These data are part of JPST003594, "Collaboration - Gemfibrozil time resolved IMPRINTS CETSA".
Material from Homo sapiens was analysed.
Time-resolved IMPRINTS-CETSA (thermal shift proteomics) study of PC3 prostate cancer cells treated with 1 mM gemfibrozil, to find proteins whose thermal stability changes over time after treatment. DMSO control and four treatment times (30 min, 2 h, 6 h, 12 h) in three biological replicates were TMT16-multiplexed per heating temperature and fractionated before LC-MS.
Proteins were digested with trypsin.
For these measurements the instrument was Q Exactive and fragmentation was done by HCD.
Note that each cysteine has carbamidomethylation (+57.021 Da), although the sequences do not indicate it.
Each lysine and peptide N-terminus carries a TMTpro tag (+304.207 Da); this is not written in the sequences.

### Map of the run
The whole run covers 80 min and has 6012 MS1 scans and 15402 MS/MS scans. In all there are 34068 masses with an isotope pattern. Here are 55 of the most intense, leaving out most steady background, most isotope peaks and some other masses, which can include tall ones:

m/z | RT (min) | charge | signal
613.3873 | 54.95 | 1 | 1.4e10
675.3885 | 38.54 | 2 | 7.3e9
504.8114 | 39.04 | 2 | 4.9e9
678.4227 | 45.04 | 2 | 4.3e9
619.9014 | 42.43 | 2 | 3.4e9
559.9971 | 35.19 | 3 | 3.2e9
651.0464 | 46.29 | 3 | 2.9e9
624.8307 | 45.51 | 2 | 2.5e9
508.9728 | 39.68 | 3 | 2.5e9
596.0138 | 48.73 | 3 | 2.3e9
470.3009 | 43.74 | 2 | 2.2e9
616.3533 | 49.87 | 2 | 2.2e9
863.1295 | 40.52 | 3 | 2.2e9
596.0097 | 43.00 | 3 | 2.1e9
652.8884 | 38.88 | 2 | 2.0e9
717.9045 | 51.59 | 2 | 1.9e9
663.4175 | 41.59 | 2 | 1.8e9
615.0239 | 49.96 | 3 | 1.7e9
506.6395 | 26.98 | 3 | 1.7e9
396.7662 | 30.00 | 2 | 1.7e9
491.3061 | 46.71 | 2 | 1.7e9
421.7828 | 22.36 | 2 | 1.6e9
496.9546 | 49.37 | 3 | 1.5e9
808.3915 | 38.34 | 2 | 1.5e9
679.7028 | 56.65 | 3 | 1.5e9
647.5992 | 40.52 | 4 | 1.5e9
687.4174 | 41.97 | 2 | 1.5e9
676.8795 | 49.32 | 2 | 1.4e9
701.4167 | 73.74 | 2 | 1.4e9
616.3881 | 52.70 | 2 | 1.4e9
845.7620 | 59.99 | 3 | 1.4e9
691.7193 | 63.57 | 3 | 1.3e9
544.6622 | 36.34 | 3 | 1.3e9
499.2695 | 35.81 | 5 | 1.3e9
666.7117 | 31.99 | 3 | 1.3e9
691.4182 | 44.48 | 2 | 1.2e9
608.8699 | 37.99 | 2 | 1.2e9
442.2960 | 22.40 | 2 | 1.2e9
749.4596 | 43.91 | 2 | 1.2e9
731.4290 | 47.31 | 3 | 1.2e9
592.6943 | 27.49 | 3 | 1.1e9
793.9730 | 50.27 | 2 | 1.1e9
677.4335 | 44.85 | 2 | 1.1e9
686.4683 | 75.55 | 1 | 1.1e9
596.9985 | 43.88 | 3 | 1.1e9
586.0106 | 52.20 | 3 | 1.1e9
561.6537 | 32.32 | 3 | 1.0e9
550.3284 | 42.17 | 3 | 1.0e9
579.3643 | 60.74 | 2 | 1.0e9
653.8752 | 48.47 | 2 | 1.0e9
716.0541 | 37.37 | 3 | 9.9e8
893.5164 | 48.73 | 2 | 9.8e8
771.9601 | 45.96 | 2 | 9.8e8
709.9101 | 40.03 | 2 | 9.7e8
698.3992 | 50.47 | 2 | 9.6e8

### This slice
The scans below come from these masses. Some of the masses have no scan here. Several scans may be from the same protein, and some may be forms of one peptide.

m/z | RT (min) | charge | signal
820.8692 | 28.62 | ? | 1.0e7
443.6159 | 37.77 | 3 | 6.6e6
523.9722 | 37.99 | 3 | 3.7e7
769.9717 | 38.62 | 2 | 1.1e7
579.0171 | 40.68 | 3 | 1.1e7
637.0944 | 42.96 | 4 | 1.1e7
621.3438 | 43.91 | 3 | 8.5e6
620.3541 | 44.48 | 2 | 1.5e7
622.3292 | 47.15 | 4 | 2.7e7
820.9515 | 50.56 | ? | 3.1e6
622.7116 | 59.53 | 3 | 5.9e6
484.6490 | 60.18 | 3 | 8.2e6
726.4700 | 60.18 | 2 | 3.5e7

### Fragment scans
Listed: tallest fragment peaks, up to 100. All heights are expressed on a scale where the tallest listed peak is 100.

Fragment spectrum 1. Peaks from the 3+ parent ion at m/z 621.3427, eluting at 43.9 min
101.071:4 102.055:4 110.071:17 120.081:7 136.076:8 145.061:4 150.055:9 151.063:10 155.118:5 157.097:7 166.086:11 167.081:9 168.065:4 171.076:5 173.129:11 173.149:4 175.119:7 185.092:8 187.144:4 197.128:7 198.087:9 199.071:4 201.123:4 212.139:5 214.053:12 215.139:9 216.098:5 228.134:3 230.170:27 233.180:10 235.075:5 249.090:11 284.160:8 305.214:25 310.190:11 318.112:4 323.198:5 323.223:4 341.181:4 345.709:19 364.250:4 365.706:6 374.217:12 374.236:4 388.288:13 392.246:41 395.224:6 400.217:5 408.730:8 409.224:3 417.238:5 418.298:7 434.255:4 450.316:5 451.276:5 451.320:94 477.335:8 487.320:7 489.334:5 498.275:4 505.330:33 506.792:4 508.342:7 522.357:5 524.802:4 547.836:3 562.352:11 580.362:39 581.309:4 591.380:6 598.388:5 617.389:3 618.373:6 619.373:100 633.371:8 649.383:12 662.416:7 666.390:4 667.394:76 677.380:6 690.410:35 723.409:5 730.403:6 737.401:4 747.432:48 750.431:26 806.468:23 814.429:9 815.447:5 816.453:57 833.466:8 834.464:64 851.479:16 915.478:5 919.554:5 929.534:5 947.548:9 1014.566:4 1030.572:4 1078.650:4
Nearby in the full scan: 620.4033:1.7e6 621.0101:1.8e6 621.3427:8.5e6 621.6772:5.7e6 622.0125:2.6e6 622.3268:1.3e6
Proposed peptides:
1) SLNAGSLTM(ox)SEK (0.99)
Source protein: UTP--glucose-1-phosphate uridylyltransferase (UGP2, Q16851)
Fragment assignments: 102.055 = Imm-E, 145.061 = int(GS), 173.129 = int(SL-CO), 187.144 = int(LT-CO), 197.128 = int(LT-H2O), 198.087 = int(AGS-H2O), 201.123 = int(SL), 215.139 = int(LT), 216.098 = int(AGS), 228.134 = int(LN), 235.075 = int(M(ox)S), 249.090 = int(TM(ox)), 305.214 = tag ion, 364.250 = a1, 392.246 = b1, 451.320 = y1, 477.335 = a2, 487.320 = b2-H2O, 505.330 = b2, 562.352 = y2-H2O, 580.362 = y2, 591.380 = a3, 619.373 = b3, 649.383 = y3-H2O, 662.416 = a4, 667.394 = y3, 690.410 = b4, 730.403 = b5-NH3, 747.432 = b5, 750.431 = y4-CH4SO, 806.468 = a6, 814.429 = y4, 816.453 = b6-H2O, 834.464 = b6, 851.479 = y5-CH4SO, 915.478 = y5, 919.554 = a7, 929.534 = b7-H2O, 947.548 = b7

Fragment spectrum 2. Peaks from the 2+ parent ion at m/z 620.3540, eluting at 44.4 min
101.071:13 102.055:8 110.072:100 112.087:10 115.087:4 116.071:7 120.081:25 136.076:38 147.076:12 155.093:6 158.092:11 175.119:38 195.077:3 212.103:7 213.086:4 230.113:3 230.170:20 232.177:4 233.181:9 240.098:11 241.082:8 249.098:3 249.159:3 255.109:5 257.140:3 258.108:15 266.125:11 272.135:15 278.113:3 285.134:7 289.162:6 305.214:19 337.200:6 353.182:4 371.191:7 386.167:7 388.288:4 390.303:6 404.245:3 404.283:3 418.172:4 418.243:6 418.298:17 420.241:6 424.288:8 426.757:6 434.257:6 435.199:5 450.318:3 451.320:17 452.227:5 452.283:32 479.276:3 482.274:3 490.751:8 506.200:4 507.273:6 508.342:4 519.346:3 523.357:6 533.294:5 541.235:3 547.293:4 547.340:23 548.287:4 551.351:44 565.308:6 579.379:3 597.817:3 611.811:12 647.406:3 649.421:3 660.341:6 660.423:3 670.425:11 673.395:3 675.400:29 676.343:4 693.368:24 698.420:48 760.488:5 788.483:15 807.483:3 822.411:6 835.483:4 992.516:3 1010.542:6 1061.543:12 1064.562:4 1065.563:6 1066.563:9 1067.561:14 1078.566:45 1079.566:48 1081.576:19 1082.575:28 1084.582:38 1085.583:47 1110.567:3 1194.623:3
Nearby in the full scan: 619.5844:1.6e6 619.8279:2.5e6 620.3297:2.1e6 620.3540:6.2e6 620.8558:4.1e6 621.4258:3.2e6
Proposed peptides:
1) LEQLYNR (0.98)
Source protein: DCN1-like protein 1 (DCUN1D1, Q96GG9)
Fragment assignments: 101.071 = Imm-Q, 102.055 = Imm-E, 112.087 = Imm-R-NH3, 136.076 = Imm-Y, 158.092 = y1-NH3, 175.119 = y1, 272.135 = y2-NH3, 289.162 = y2, 305.214 = tag ion, 353.182 = int(EQL-H2O), 371.191 = int(EQL), 390.303 = a1, 418.298 = b1, 435.199 = y3-NH3, 452.227 = y3, 519.346 = a2, 547.340 = b2, 548.287 = y4-NH3, 565.308 = y4, 647.406 = a3, 675.400 = b3, 676.343 = y5-NH3, 693.368 = y5, 760.488 = a4, 788.483 = b4, 822.411 = y6

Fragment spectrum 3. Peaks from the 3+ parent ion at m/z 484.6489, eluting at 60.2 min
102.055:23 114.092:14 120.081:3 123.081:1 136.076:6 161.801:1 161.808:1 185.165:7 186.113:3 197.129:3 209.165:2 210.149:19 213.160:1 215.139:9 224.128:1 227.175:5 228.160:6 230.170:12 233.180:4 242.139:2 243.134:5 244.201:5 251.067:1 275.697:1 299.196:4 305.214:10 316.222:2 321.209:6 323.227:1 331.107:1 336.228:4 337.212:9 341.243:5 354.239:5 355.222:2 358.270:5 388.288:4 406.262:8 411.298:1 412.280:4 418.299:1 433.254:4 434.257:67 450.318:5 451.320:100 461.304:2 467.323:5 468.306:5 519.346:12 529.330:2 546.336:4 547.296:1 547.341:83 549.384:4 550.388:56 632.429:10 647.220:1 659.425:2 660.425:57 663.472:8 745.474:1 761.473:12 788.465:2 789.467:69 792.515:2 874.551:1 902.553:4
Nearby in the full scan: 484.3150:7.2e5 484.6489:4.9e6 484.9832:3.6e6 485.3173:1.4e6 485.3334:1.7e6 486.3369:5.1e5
Proposed peptides:
1) ELLEIVK (0.99)
Source protein: S-adenosylmethionine synthase isoform type-2 (MAT2A, P31153)
Fragment assignments: 102.055 = Imm-E, 185.165 = int(IV-CO), 213.160 = int(IV), 215.139 = int(LE-CO), 227.175 = int(LL), 243.134 = int(LE), 275.697 = y2²⁺, 305.214 = tag ion, 406.262 = a1, 434.257 = b1, 451.320 = y1, 519.346 = a2, 529.330 = b2-H2O, 547.341 = b2, 550.388 = y2, 632.429 = a3, 660.425 = b3, 663.472 = y3, 761.473 = a4, 789.467 = b4, 792.515 = y4, 874.551 = a5, 902.553 = b5

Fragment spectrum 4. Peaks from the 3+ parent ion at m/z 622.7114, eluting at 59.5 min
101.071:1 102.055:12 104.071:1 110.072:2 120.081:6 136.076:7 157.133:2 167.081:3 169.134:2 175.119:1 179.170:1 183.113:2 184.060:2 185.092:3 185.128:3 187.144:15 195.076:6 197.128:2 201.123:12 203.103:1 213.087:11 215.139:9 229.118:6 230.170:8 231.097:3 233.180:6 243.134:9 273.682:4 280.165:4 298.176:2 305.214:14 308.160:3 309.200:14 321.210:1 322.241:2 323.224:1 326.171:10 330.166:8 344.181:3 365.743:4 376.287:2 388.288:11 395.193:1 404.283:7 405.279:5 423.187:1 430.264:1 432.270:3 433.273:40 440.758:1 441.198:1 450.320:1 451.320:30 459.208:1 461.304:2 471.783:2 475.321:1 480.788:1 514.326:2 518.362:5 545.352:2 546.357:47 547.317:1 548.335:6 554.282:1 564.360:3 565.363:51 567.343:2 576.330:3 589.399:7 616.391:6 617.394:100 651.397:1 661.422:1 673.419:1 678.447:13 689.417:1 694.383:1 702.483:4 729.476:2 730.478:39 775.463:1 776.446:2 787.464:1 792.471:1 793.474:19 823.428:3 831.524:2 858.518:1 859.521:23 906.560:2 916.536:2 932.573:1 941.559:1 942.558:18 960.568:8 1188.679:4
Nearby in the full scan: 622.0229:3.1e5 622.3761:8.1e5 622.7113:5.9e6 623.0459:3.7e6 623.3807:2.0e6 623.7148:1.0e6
Proposed peptides:
1) QLALETIDINK (0.99)
Source protein: Splicing factor 3A subunit 2 (SF3A2, Q15428)
Fragment assignments: 101.071 = Imm-Q, 102.055 = Imm-E, 157.133 = int(LA-CO), 185.128 = int(LA), 187.144 = int(TI-CO), 197.128 = int(TI-H2O), 201.123 = int(ID-CO), 203.103 = int(ET-CO), 213.087 = int(ET-H2O), 215.139 = int(TI), 229.118 = int(ID), 231.097 = int(ET), 243.134 = int(LE), 305.214 = tag ion, 326.171 = int(LET-H2O), 330.166 = int(TID), 344.181 = int(LET), 405.279 = a1, 433.273 = b1, 451.320 = y1, 459.208 = int(ETID), 518.362 = a2, 546.357 = b2, 548.335 = y2-NH3, 565.363 = y2, 589.399 = a3, 617.394 = b3, 661.422 = y3-NH3, 678.447 = y3, 702.483 = a4, 730.478 = b4, 775.463 = y4-H2O, 776.446 = y4-NH3, 793.474 = y4, 831.524 = a5, 859.521 = b5, 906.560 = y5, 932.573 = a6, 942.558 = b6-H2O, 960.568 = b6, 1188.679 = b8

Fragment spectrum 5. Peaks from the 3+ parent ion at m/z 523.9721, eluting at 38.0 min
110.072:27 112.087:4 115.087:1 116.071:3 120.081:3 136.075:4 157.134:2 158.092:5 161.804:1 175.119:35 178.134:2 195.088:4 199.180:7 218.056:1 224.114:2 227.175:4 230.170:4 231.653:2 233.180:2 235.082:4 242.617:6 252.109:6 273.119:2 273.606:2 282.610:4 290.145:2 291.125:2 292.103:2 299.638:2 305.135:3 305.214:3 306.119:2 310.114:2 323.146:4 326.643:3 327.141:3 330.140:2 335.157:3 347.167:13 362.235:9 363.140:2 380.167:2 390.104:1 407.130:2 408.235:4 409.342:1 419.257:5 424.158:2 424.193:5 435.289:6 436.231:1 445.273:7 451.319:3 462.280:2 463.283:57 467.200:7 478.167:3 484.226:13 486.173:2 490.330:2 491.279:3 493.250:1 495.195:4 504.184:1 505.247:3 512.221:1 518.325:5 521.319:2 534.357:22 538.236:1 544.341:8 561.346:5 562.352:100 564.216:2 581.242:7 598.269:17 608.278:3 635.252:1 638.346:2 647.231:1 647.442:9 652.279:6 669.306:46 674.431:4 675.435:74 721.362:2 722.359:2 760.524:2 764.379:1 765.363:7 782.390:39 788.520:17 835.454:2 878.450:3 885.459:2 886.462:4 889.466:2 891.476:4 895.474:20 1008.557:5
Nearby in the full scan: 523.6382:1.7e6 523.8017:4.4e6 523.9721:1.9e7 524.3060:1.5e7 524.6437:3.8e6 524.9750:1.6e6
Proposed peptides:
1) GTVIIIANHGDR (0.99)
Source protein: UTP--glucose-1-phosphate uridylyltransferase (UGP2, Q16851)
Fragment assignments: 110.072 = Imm-H, 112.087 = Imm-R-NH3, 158.092 = y1-NH3, 175.119 = y1, 195.088 = int(HG), 199.180 = int(II-CO), 224.114 = int(NH-CO), 227.175 = int(II), 242.617 = y4²⁺, 252.109 = int(NH), 273.119 = y2-NH3, 290.145 = y2, 291.125 = y5-NH3²⁺, 299.638 = y5²⁺, 305.214 = tag ion, 310.114 = int(HGD), 323.146 = int(ANH), 326.643 = y6-NH3²⁺, 330.140 = y3-NH3, 335.157 = y6²⁺, 347.167 = y3, 362.235 = b1, 380.167 = int(ANHG), 424.158 = int(NHGD), 435.289 = a2, 436.231 = int(IANH), 445.273 = b2-H2O, 463.283 = b2, 467.200 = y4-NH3, 484.226 = y4, 534.357 = a3, 544.341 = b3-H2O, 562.352 = b3, 581.242 = y5-NH3, 598.269 = y5, 647.442 = a4, 652.279 = y6-NH3, 669.306 = y6, 675.435 = b4, 760.524 = a5, 764.379 = y7-H2O, 765.363 = y7-NH3, 782.390 = y7, 788.520 = b5, 878.450 = y8-NH3, 895.474 = y8, 1008.557 = y9

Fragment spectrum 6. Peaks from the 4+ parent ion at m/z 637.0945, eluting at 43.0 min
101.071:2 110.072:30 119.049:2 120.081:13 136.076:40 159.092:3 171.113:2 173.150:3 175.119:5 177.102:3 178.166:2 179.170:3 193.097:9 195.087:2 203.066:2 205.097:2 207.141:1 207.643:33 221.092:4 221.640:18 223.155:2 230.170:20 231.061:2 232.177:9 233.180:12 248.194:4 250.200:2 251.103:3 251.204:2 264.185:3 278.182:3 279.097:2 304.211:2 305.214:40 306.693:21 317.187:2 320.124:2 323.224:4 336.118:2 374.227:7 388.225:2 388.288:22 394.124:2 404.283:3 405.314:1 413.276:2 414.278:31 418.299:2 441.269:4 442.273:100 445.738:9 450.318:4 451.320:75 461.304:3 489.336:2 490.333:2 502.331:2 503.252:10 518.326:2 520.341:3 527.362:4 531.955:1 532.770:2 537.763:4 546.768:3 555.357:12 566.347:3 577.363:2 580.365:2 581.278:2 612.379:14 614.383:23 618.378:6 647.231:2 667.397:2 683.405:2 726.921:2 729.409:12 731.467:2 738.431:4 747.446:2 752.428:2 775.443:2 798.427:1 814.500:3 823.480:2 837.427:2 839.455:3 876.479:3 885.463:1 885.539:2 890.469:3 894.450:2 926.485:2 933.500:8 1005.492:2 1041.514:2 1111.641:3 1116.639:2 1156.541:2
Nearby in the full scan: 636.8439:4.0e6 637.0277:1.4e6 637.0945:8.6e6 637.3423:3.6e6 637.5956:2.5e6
Proposed peptides:
1) HIGYDDSSKGFDYK via the M+1 peak (0.99)
Source protein: S-adenosylmethionine synthase isoform type-2 (MAT2A, P31153)
Fragment assignments: 110.072 = Imm-H, 120.081 = Imm-F, 136.076 = Imm-Y, 171.113 = int(IG), 177.102 = int(GF-CO), 193.097 = int(GY-CO), 203.066 = int(DS), 205.097 = int(GF), 221.092 = int(GY), 221.640 = b1²⁺, 231.061 = int(DD), 251.103 = int(YD-CO), 278.182 = b2²⁺, 279.097 = int(YD), 305.214 = tag ion, 306.693 = b3²⁺, 320.124 = int(GFD), 336.118 = int(GYD), 388.225 = b4²⁺, 394.124 = int(YDD), 414.278 = a1, 442.273 = b1, 445.738 = b5²⁺, 451.320 = y1, 490.333 = int(KG), 502.331 = int(SK-H2O), 503.252 = b6²⁺, 520.341 = int(SK), 527.362 = a2, 537.763 = b7-H2O²⁺, 546.768 = b7²⁺, 555.357 = b2, 577.363 = int(SKG), 581.278 = b8-H2O²⁺, 612.379 = b3, 614.383 = y2, 683.405 = y6²⁺, 726.921 = y7²⁺, 729.409 = y3, 747.446 = a4, 752.428 = int(KGFD), 775.443 = b4, 876.479 = y4, 885.463 = y10²⁺, 890.469 = b5, 933.500 = y5, 1005.492 = b6

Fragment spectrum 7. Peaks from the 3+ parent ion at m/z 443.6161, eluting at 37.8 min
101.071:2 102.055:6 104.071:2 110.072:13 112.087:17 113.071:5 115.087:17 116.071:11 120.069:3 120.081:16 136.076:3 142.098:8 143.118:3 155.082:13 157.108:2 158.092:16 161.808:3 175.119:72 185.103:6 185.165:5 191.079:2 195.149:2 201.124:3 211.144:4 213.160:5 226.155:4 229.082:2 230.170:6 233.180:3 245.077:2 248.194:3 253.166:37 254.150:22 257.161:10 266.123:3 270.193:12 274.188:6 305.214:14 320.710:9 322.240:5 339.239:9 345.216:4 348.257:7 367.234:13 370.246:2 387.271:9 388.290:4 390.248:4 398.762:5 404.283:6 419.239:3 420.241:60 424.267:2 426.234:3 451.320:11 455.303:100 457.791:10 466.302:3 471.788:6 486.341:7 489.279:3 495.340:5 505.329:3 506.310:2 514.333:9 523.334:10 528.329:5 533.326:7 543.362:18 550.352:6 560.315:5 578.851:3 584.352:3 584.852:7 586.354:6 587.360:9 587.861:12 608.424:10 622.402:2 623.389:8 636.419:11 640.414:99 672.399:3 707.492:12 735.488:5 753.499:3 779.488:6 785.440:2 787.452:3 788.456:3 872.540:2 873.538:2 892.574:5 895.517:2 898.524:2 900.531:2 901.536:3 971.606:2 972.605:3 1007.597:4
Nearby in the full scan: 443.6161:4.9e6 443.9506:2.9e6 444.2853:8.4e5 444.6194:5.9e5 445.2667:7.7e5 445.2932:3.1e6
Proposed peptides:
1) DLRPGVIVR (0.99)
Source protein: S-adenosylmethionine synthase isoform type-2 (MAT2A, P31153) (or a close relative)
Fragment assignments: 112.087 = Imm-R-NH3, 155.082 = int(PG), 157.108 = y1-H2O, 158.092 = y1-NH3, 175.119 = y1, 185.165 = int(VI-CO), 213.160 = int(VI), 254.150 = int(PGV), 257.161 = y2-NH3, 270.193 = int(LR), 274.188 = y2, 305.214 = tag ion, 320.710 = y6²⁺, 345.216 = b3²⁺, 367.234 = int(PGVI), 370.246 = y3-NH3, 387.271 = y3, 390.248 = y7-NH3²⁺, 398.762 = y7²⁺, 420.241 = b1, 424.267 = int(LRPG), 455.303 = y8²⁺, 466.302 = int(PGVIV), 471.788 = b6²⁺, 486.341 = y4, 505.329 = a2, 528.329 = b7²⁺, 533.326 = b2, 543.362 = y5, 623.389 = y6-NH3, 640.414 = y6, 672.399 = b3-NH3, 779.488 = y7-NH3, 892.574 = y8-NH3

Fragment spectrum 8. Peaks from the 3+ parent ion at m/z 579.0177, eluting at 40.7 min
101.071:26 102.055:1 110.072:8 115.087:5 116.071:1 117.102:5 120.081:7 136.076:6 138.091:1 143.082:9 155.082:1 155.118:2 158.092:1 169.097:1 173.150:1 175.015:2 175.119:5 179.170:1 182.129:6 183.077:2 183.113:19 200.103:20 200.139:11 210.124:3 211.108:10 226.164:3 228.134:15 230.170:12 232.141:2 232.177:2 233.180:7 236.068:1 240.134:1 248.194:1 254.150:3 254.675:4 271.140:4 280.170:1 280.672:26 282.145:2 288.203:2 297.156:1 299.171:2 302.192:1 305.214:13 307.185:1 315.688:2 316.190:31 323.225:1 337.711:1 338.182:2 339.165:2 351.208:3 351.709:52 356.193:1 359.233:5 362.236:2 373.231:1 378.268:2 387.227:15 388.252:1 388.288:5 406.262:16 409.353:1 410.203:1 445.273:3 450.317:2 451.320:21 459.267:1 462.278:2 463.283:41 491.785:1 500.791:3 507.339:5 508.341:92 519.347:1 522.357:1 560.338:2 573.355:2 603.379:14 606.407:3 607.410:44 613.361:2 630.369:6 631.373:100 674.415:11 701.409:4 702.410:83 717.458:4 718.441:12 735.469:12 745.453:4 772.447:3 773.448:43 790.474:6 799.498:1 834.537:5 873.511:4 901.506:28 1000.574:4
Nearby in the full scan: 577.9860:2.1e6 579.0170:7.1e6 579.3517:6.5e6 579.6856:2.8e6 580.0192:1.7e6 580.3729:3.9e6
Proposed peptides:
1) TGPAAAQVQVGK (0.99)
Source protein: Treacle protein (TCOF1, Q13428)
Fragment assignments: 101.071 = Imm-Q, 115.087 = int(AA-CO), 143.082 = int(AA), 155.082 = int(GP), 169.097 = int(PA), 200.103 = int(AQ), 200.139 = int(QV-CO), 226.164 = y1²⁺, 228.134 = int(QV), 240.134 = int(PAA), 254.675 = y2²⁺, 271.140 = int(AAQ), 297.156 = int(GPAA), 299.171 = int(AQV), 305.214 = tag ion, 356.193 = int(QVQ), 378.268 = a1, 406.262 = b1, 445.273 = b2-H2O, 451.320 = y1, 463.283 = b2, 508.341 = y2, 560.338 = b3, 603.379 = a4, 607.410 = y3, 613.361 = b4-H2O, 631.373 = b4, 674.415 = a5, 702.410 = b5, 717.458 = y4-H2O, 718.441 = y4-NH3, 735.469 = y4, 745.453 = a6, 773.448 = b6, 834.537 = y5, 873.511 = a7, 901.506 = b7, 1000.574 = b8

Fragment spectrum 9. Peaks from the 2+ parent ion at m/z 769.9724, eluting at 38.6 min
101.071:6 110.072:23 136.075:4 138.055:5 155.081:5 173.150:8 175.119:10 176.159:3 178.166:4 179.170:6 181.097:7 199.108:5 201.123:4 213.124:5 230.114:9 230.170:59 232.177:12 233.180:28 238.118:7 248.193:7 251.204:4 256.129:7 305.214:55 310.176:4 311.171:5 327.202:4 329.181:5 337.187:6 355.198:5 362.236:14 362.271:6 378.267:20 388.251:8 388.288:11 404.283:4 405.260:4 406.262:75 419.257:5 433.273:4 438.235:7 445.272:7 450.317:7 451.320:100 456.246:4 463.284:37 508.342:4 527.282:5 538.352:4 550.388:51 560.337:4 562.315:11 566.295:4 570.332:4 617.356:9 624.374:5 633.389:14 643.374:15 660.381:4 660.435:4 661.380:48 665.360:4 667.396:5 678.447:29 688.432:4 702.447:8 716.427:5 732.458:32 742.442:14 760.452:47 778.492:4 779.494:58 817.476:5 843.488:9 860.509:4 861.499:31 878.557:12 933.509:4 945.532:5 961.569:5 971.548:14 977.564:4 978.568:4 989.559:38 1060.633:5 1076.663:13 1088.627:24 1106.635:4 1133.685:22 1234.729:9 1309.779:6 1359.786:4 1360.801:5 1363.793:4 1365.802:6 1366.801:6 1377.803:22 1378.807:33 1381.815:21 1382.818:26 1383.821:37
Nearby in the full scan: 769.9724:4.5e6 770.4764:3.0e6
Proposed peptides:
1) TGPTVTQVK (0.99)
Source protein: Treacle protein (TCOF1, Q13428)
Fragment assignments: 101.071 = Imm-Q, 155.081 = int(GP), 181.097 = int(PT-H2O), 199.108 = int(PT), 201.123 = int(TV), 230.114 = int(TQ), 238.118 = int(GPT-H2O), 256.129 = int(GPT), 305.214 = tag ion, 311.171 = int(VTQ-H2O), 329.181 = int(VTQ), 355.198 = int(GPTV), 378.267 = a1, 406.262 = b1, 445.272 = b2-H2O, 451.320 = y1, 463.284 = b2, 527.282 = int(PTVTQ), 550.388 = y2, 560.337 = b3, 633.389 = a4, 643.374 = b4-H2O, 660.435 = y3-H2O, 661.380 = b4, 678.447 = y3, 732.458 = a5, 742.442 = b5-H2O, 760.452 = b5, 779.494 = y4, 843.488 = b6-H2O, 861.499 = b6, 878.557 = y5, 961.569 = a7, 971.548 = b7-H2O, 989.559 = b7, 1060.633 = a8, 1076.663 = y7, 1088.627 = b8, 1133.685 = y8

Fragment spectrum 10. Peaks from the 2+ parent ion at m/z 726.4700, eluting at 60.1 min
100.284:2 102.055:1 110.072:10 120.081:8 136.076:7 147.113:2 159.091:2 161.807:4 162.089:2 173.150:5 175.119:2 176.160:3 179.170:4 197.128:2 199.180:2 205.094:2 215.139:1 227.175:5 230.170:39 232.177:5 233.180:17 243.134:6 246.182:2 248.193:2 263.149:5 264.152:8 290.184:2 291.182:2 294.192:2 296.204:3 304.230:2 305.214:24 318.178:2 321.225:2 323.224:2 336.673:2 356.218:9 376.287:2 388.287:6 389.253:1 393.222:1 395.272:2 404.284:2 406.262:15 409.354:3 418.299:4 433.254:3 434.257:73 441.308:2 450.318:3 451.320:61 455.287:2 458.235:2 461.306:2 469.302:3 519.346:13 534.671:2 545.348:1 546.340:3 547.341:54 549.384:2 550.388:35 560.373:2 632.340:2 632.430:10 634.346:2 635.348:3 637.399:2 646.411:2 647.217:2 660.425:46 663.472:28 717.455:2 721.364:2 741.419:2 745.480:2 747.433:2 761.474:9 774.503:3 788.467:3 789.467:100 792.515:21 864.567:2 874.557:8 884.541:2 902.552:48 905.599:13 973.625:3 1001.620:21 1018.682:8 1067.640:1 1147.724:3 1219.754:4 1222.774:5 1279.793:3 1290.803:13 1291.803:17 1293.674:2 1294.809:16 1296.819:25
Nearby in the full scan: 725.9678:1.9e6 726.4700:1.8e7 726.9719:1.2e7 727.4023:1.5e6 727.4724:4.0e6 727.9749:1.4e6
The same neutral mass as scan 3, at another charge and at about the same time. Shared peaks include that scan's b2, b3, b4, b5, y1, y2, y3 and y4.
Proposed peptides:
1) ELLEIVK (0.99)
Source protein: S-adenosylmethionine synthase isoform type-2 (MAT2A, P31153)
Fragment assignments: 102.055 = Imm-E, 199.180 = int(LL-CO), 215.139 = int(LE-CO), 227.175 = int(LL), 243.134 = int(LE), 305.214 = tag ion, 356.218 = int(LLE), 406.262 = a1, 434.257 = b1, 451.320 = y1, 455.287 = int(LEIV), 469.302 = int(LLEI), 519.346 = a2, 547.341 = b2, 550.388 = y2, 632.430 = a3, 660.425 = b3, 663.472 = y3, 761.474 = a4, 774.503 = y4-H2O, 789.467 = b4, 792.515 = y4, 874.557 = a5, 884.541 = b5-H2O, 902.552 = b5, 905.599 = y5, 973.625 = a6, 1001.620 = b6, 1018.682 = y6

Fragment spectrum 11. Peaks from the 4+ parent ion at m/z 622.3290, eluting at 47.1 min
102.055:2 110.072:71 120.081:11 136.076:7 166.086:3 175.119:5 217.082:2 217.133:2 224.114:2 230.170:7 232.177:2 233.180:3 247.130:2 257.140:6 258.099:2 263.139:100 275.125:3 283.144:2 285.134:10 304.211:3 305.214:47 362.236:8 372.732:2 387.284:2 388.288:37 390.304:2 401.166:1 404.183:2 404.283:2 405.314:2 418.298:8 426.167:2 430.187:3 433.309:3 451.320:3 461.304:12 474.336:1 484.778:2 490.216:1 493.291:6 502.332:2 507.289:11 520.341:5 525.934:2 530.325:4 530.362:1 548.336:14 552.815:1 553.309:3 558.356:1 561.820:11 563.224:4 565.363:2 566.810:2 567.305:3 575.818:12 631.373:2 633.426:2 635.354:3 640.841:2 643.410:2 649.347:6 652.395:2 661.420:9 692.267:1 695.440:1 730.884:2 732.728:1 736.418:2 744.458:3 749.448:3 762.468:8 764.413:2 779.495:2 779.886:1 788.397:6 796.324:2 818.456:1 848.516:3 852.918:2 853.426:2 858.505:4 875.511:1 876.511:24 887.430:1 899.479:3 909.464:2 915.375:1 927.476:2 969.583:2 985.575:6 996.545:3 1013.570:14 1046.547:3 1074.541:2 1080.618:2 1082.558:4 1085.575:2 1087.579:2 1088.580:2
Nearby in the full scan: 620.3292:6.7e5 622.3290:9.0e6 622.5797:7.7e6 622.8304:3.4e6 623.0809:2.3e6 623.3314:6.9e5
Proposed peptides:
1) GVSLTNHHFYDESKPF (0.99)
Source protein: Glucosidase 2 subunit beta (PRKCSH, P14314)
Fragment assignments: 102.055 = Imm-E, 110.072 = Imm-H, 120.081 = Imm-F, 136.076 = Imm-Y, 166.086 = y1, 217.082 = int(ES), 247.130 = int(HH-CO), 257.140 = int(HF-CO), 263.139 = y2, 275.125 = int(HH), 285.134 = int(HF), 305.214 = tag ion, 362.236 = b1, 426.167 = int(FYD), 433.309 = a2, 461.304 = b2, 490.216 = int(TNHH), 507.289 = b7²⁺, 520.341 = a3, 525.934 = b11³⁺, 530.325 = b3-H2O, 530.362 = int(KP), 548.336 = b3, 563.224 = int(HFYD), 566.810 = b8-H2O²⁺, 567.305 = b8-NH3²⁺, 575.818 = b8²⁺, 633.426 = a4, 640.841 = b9-NH3²⁺, 643.410 = b4-H2O, 649.347 = b9²⁺, 661.420 = b4, 695.440 = y3, 730.884 = b10²⁺, 744.458 = b5-H2O, 762.468 = b5, 764.413 = int(DESK), 779.886 = b11-NH3²⁺, 788.397 = b11²⁺, 848.516 = a6, 852.918 = b12²⁺, 853.426 = b12²⁺ M+1, 858.505 = b6-H2O, 876.511 = b6, 887.430 = b13-H2O²⁺, 985.575 = a7, 996.545 = b7-NH3, 1013.570 = b7

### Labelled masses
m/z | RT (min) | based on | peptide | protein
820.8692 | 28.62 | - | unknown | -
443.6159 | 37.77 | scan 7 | DLRPGVIVR | MAT2A (or a close relative)
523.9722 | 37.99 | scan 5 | GTVIIIANHGDR | UGP2
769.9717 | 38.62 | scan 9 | TGPTVTQVK | TCOF1
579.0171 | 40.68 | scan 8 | TGPAAAQVQVGK | TCOF1
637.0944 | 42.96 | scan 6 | HIGYDDSSKGFDYK via the M+1 peak | MAT2A
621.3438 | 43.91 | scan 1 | SLNAGSLTM(ox)SEK | UGP2
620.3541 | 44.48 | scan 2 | LEQLYNR | DCUN1D1
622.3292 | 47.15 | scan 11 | GVSLTNHHFYDESKPF | PRKCSH
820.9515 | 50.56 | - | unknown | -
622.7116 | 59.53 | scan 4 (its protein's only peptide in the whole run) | QLALETIDINK | SF3A2 (rests on one peptide)
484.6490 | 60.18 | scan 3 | ELLEIVK | MAT2A
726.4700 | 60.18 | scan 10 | ELLEIVK | MAT2A

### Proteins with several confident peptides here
- Scans 1 and 5: 2 peptides of UTP--glucose-1-phosphate uridylyltransferase (UGP2, Q16851). These scans cover residues 410-421 and 474-485 of its 508 residues.
- Scans 3, 6, 7 and 10: 3 peptides of S-adenosylmethionine synthase isoform type-2 (MAT2A, P31153). These scans cover residues 89-102, 344-350 and 354-362 of its 395 residues. 1 of the peptides could also come from a close relative.
- Scans 8 and 9: 2 peptides of Treacle protein (TCOF1, Q13428). These scans cover residues 459-470 and 747-755 of its 1488 residues.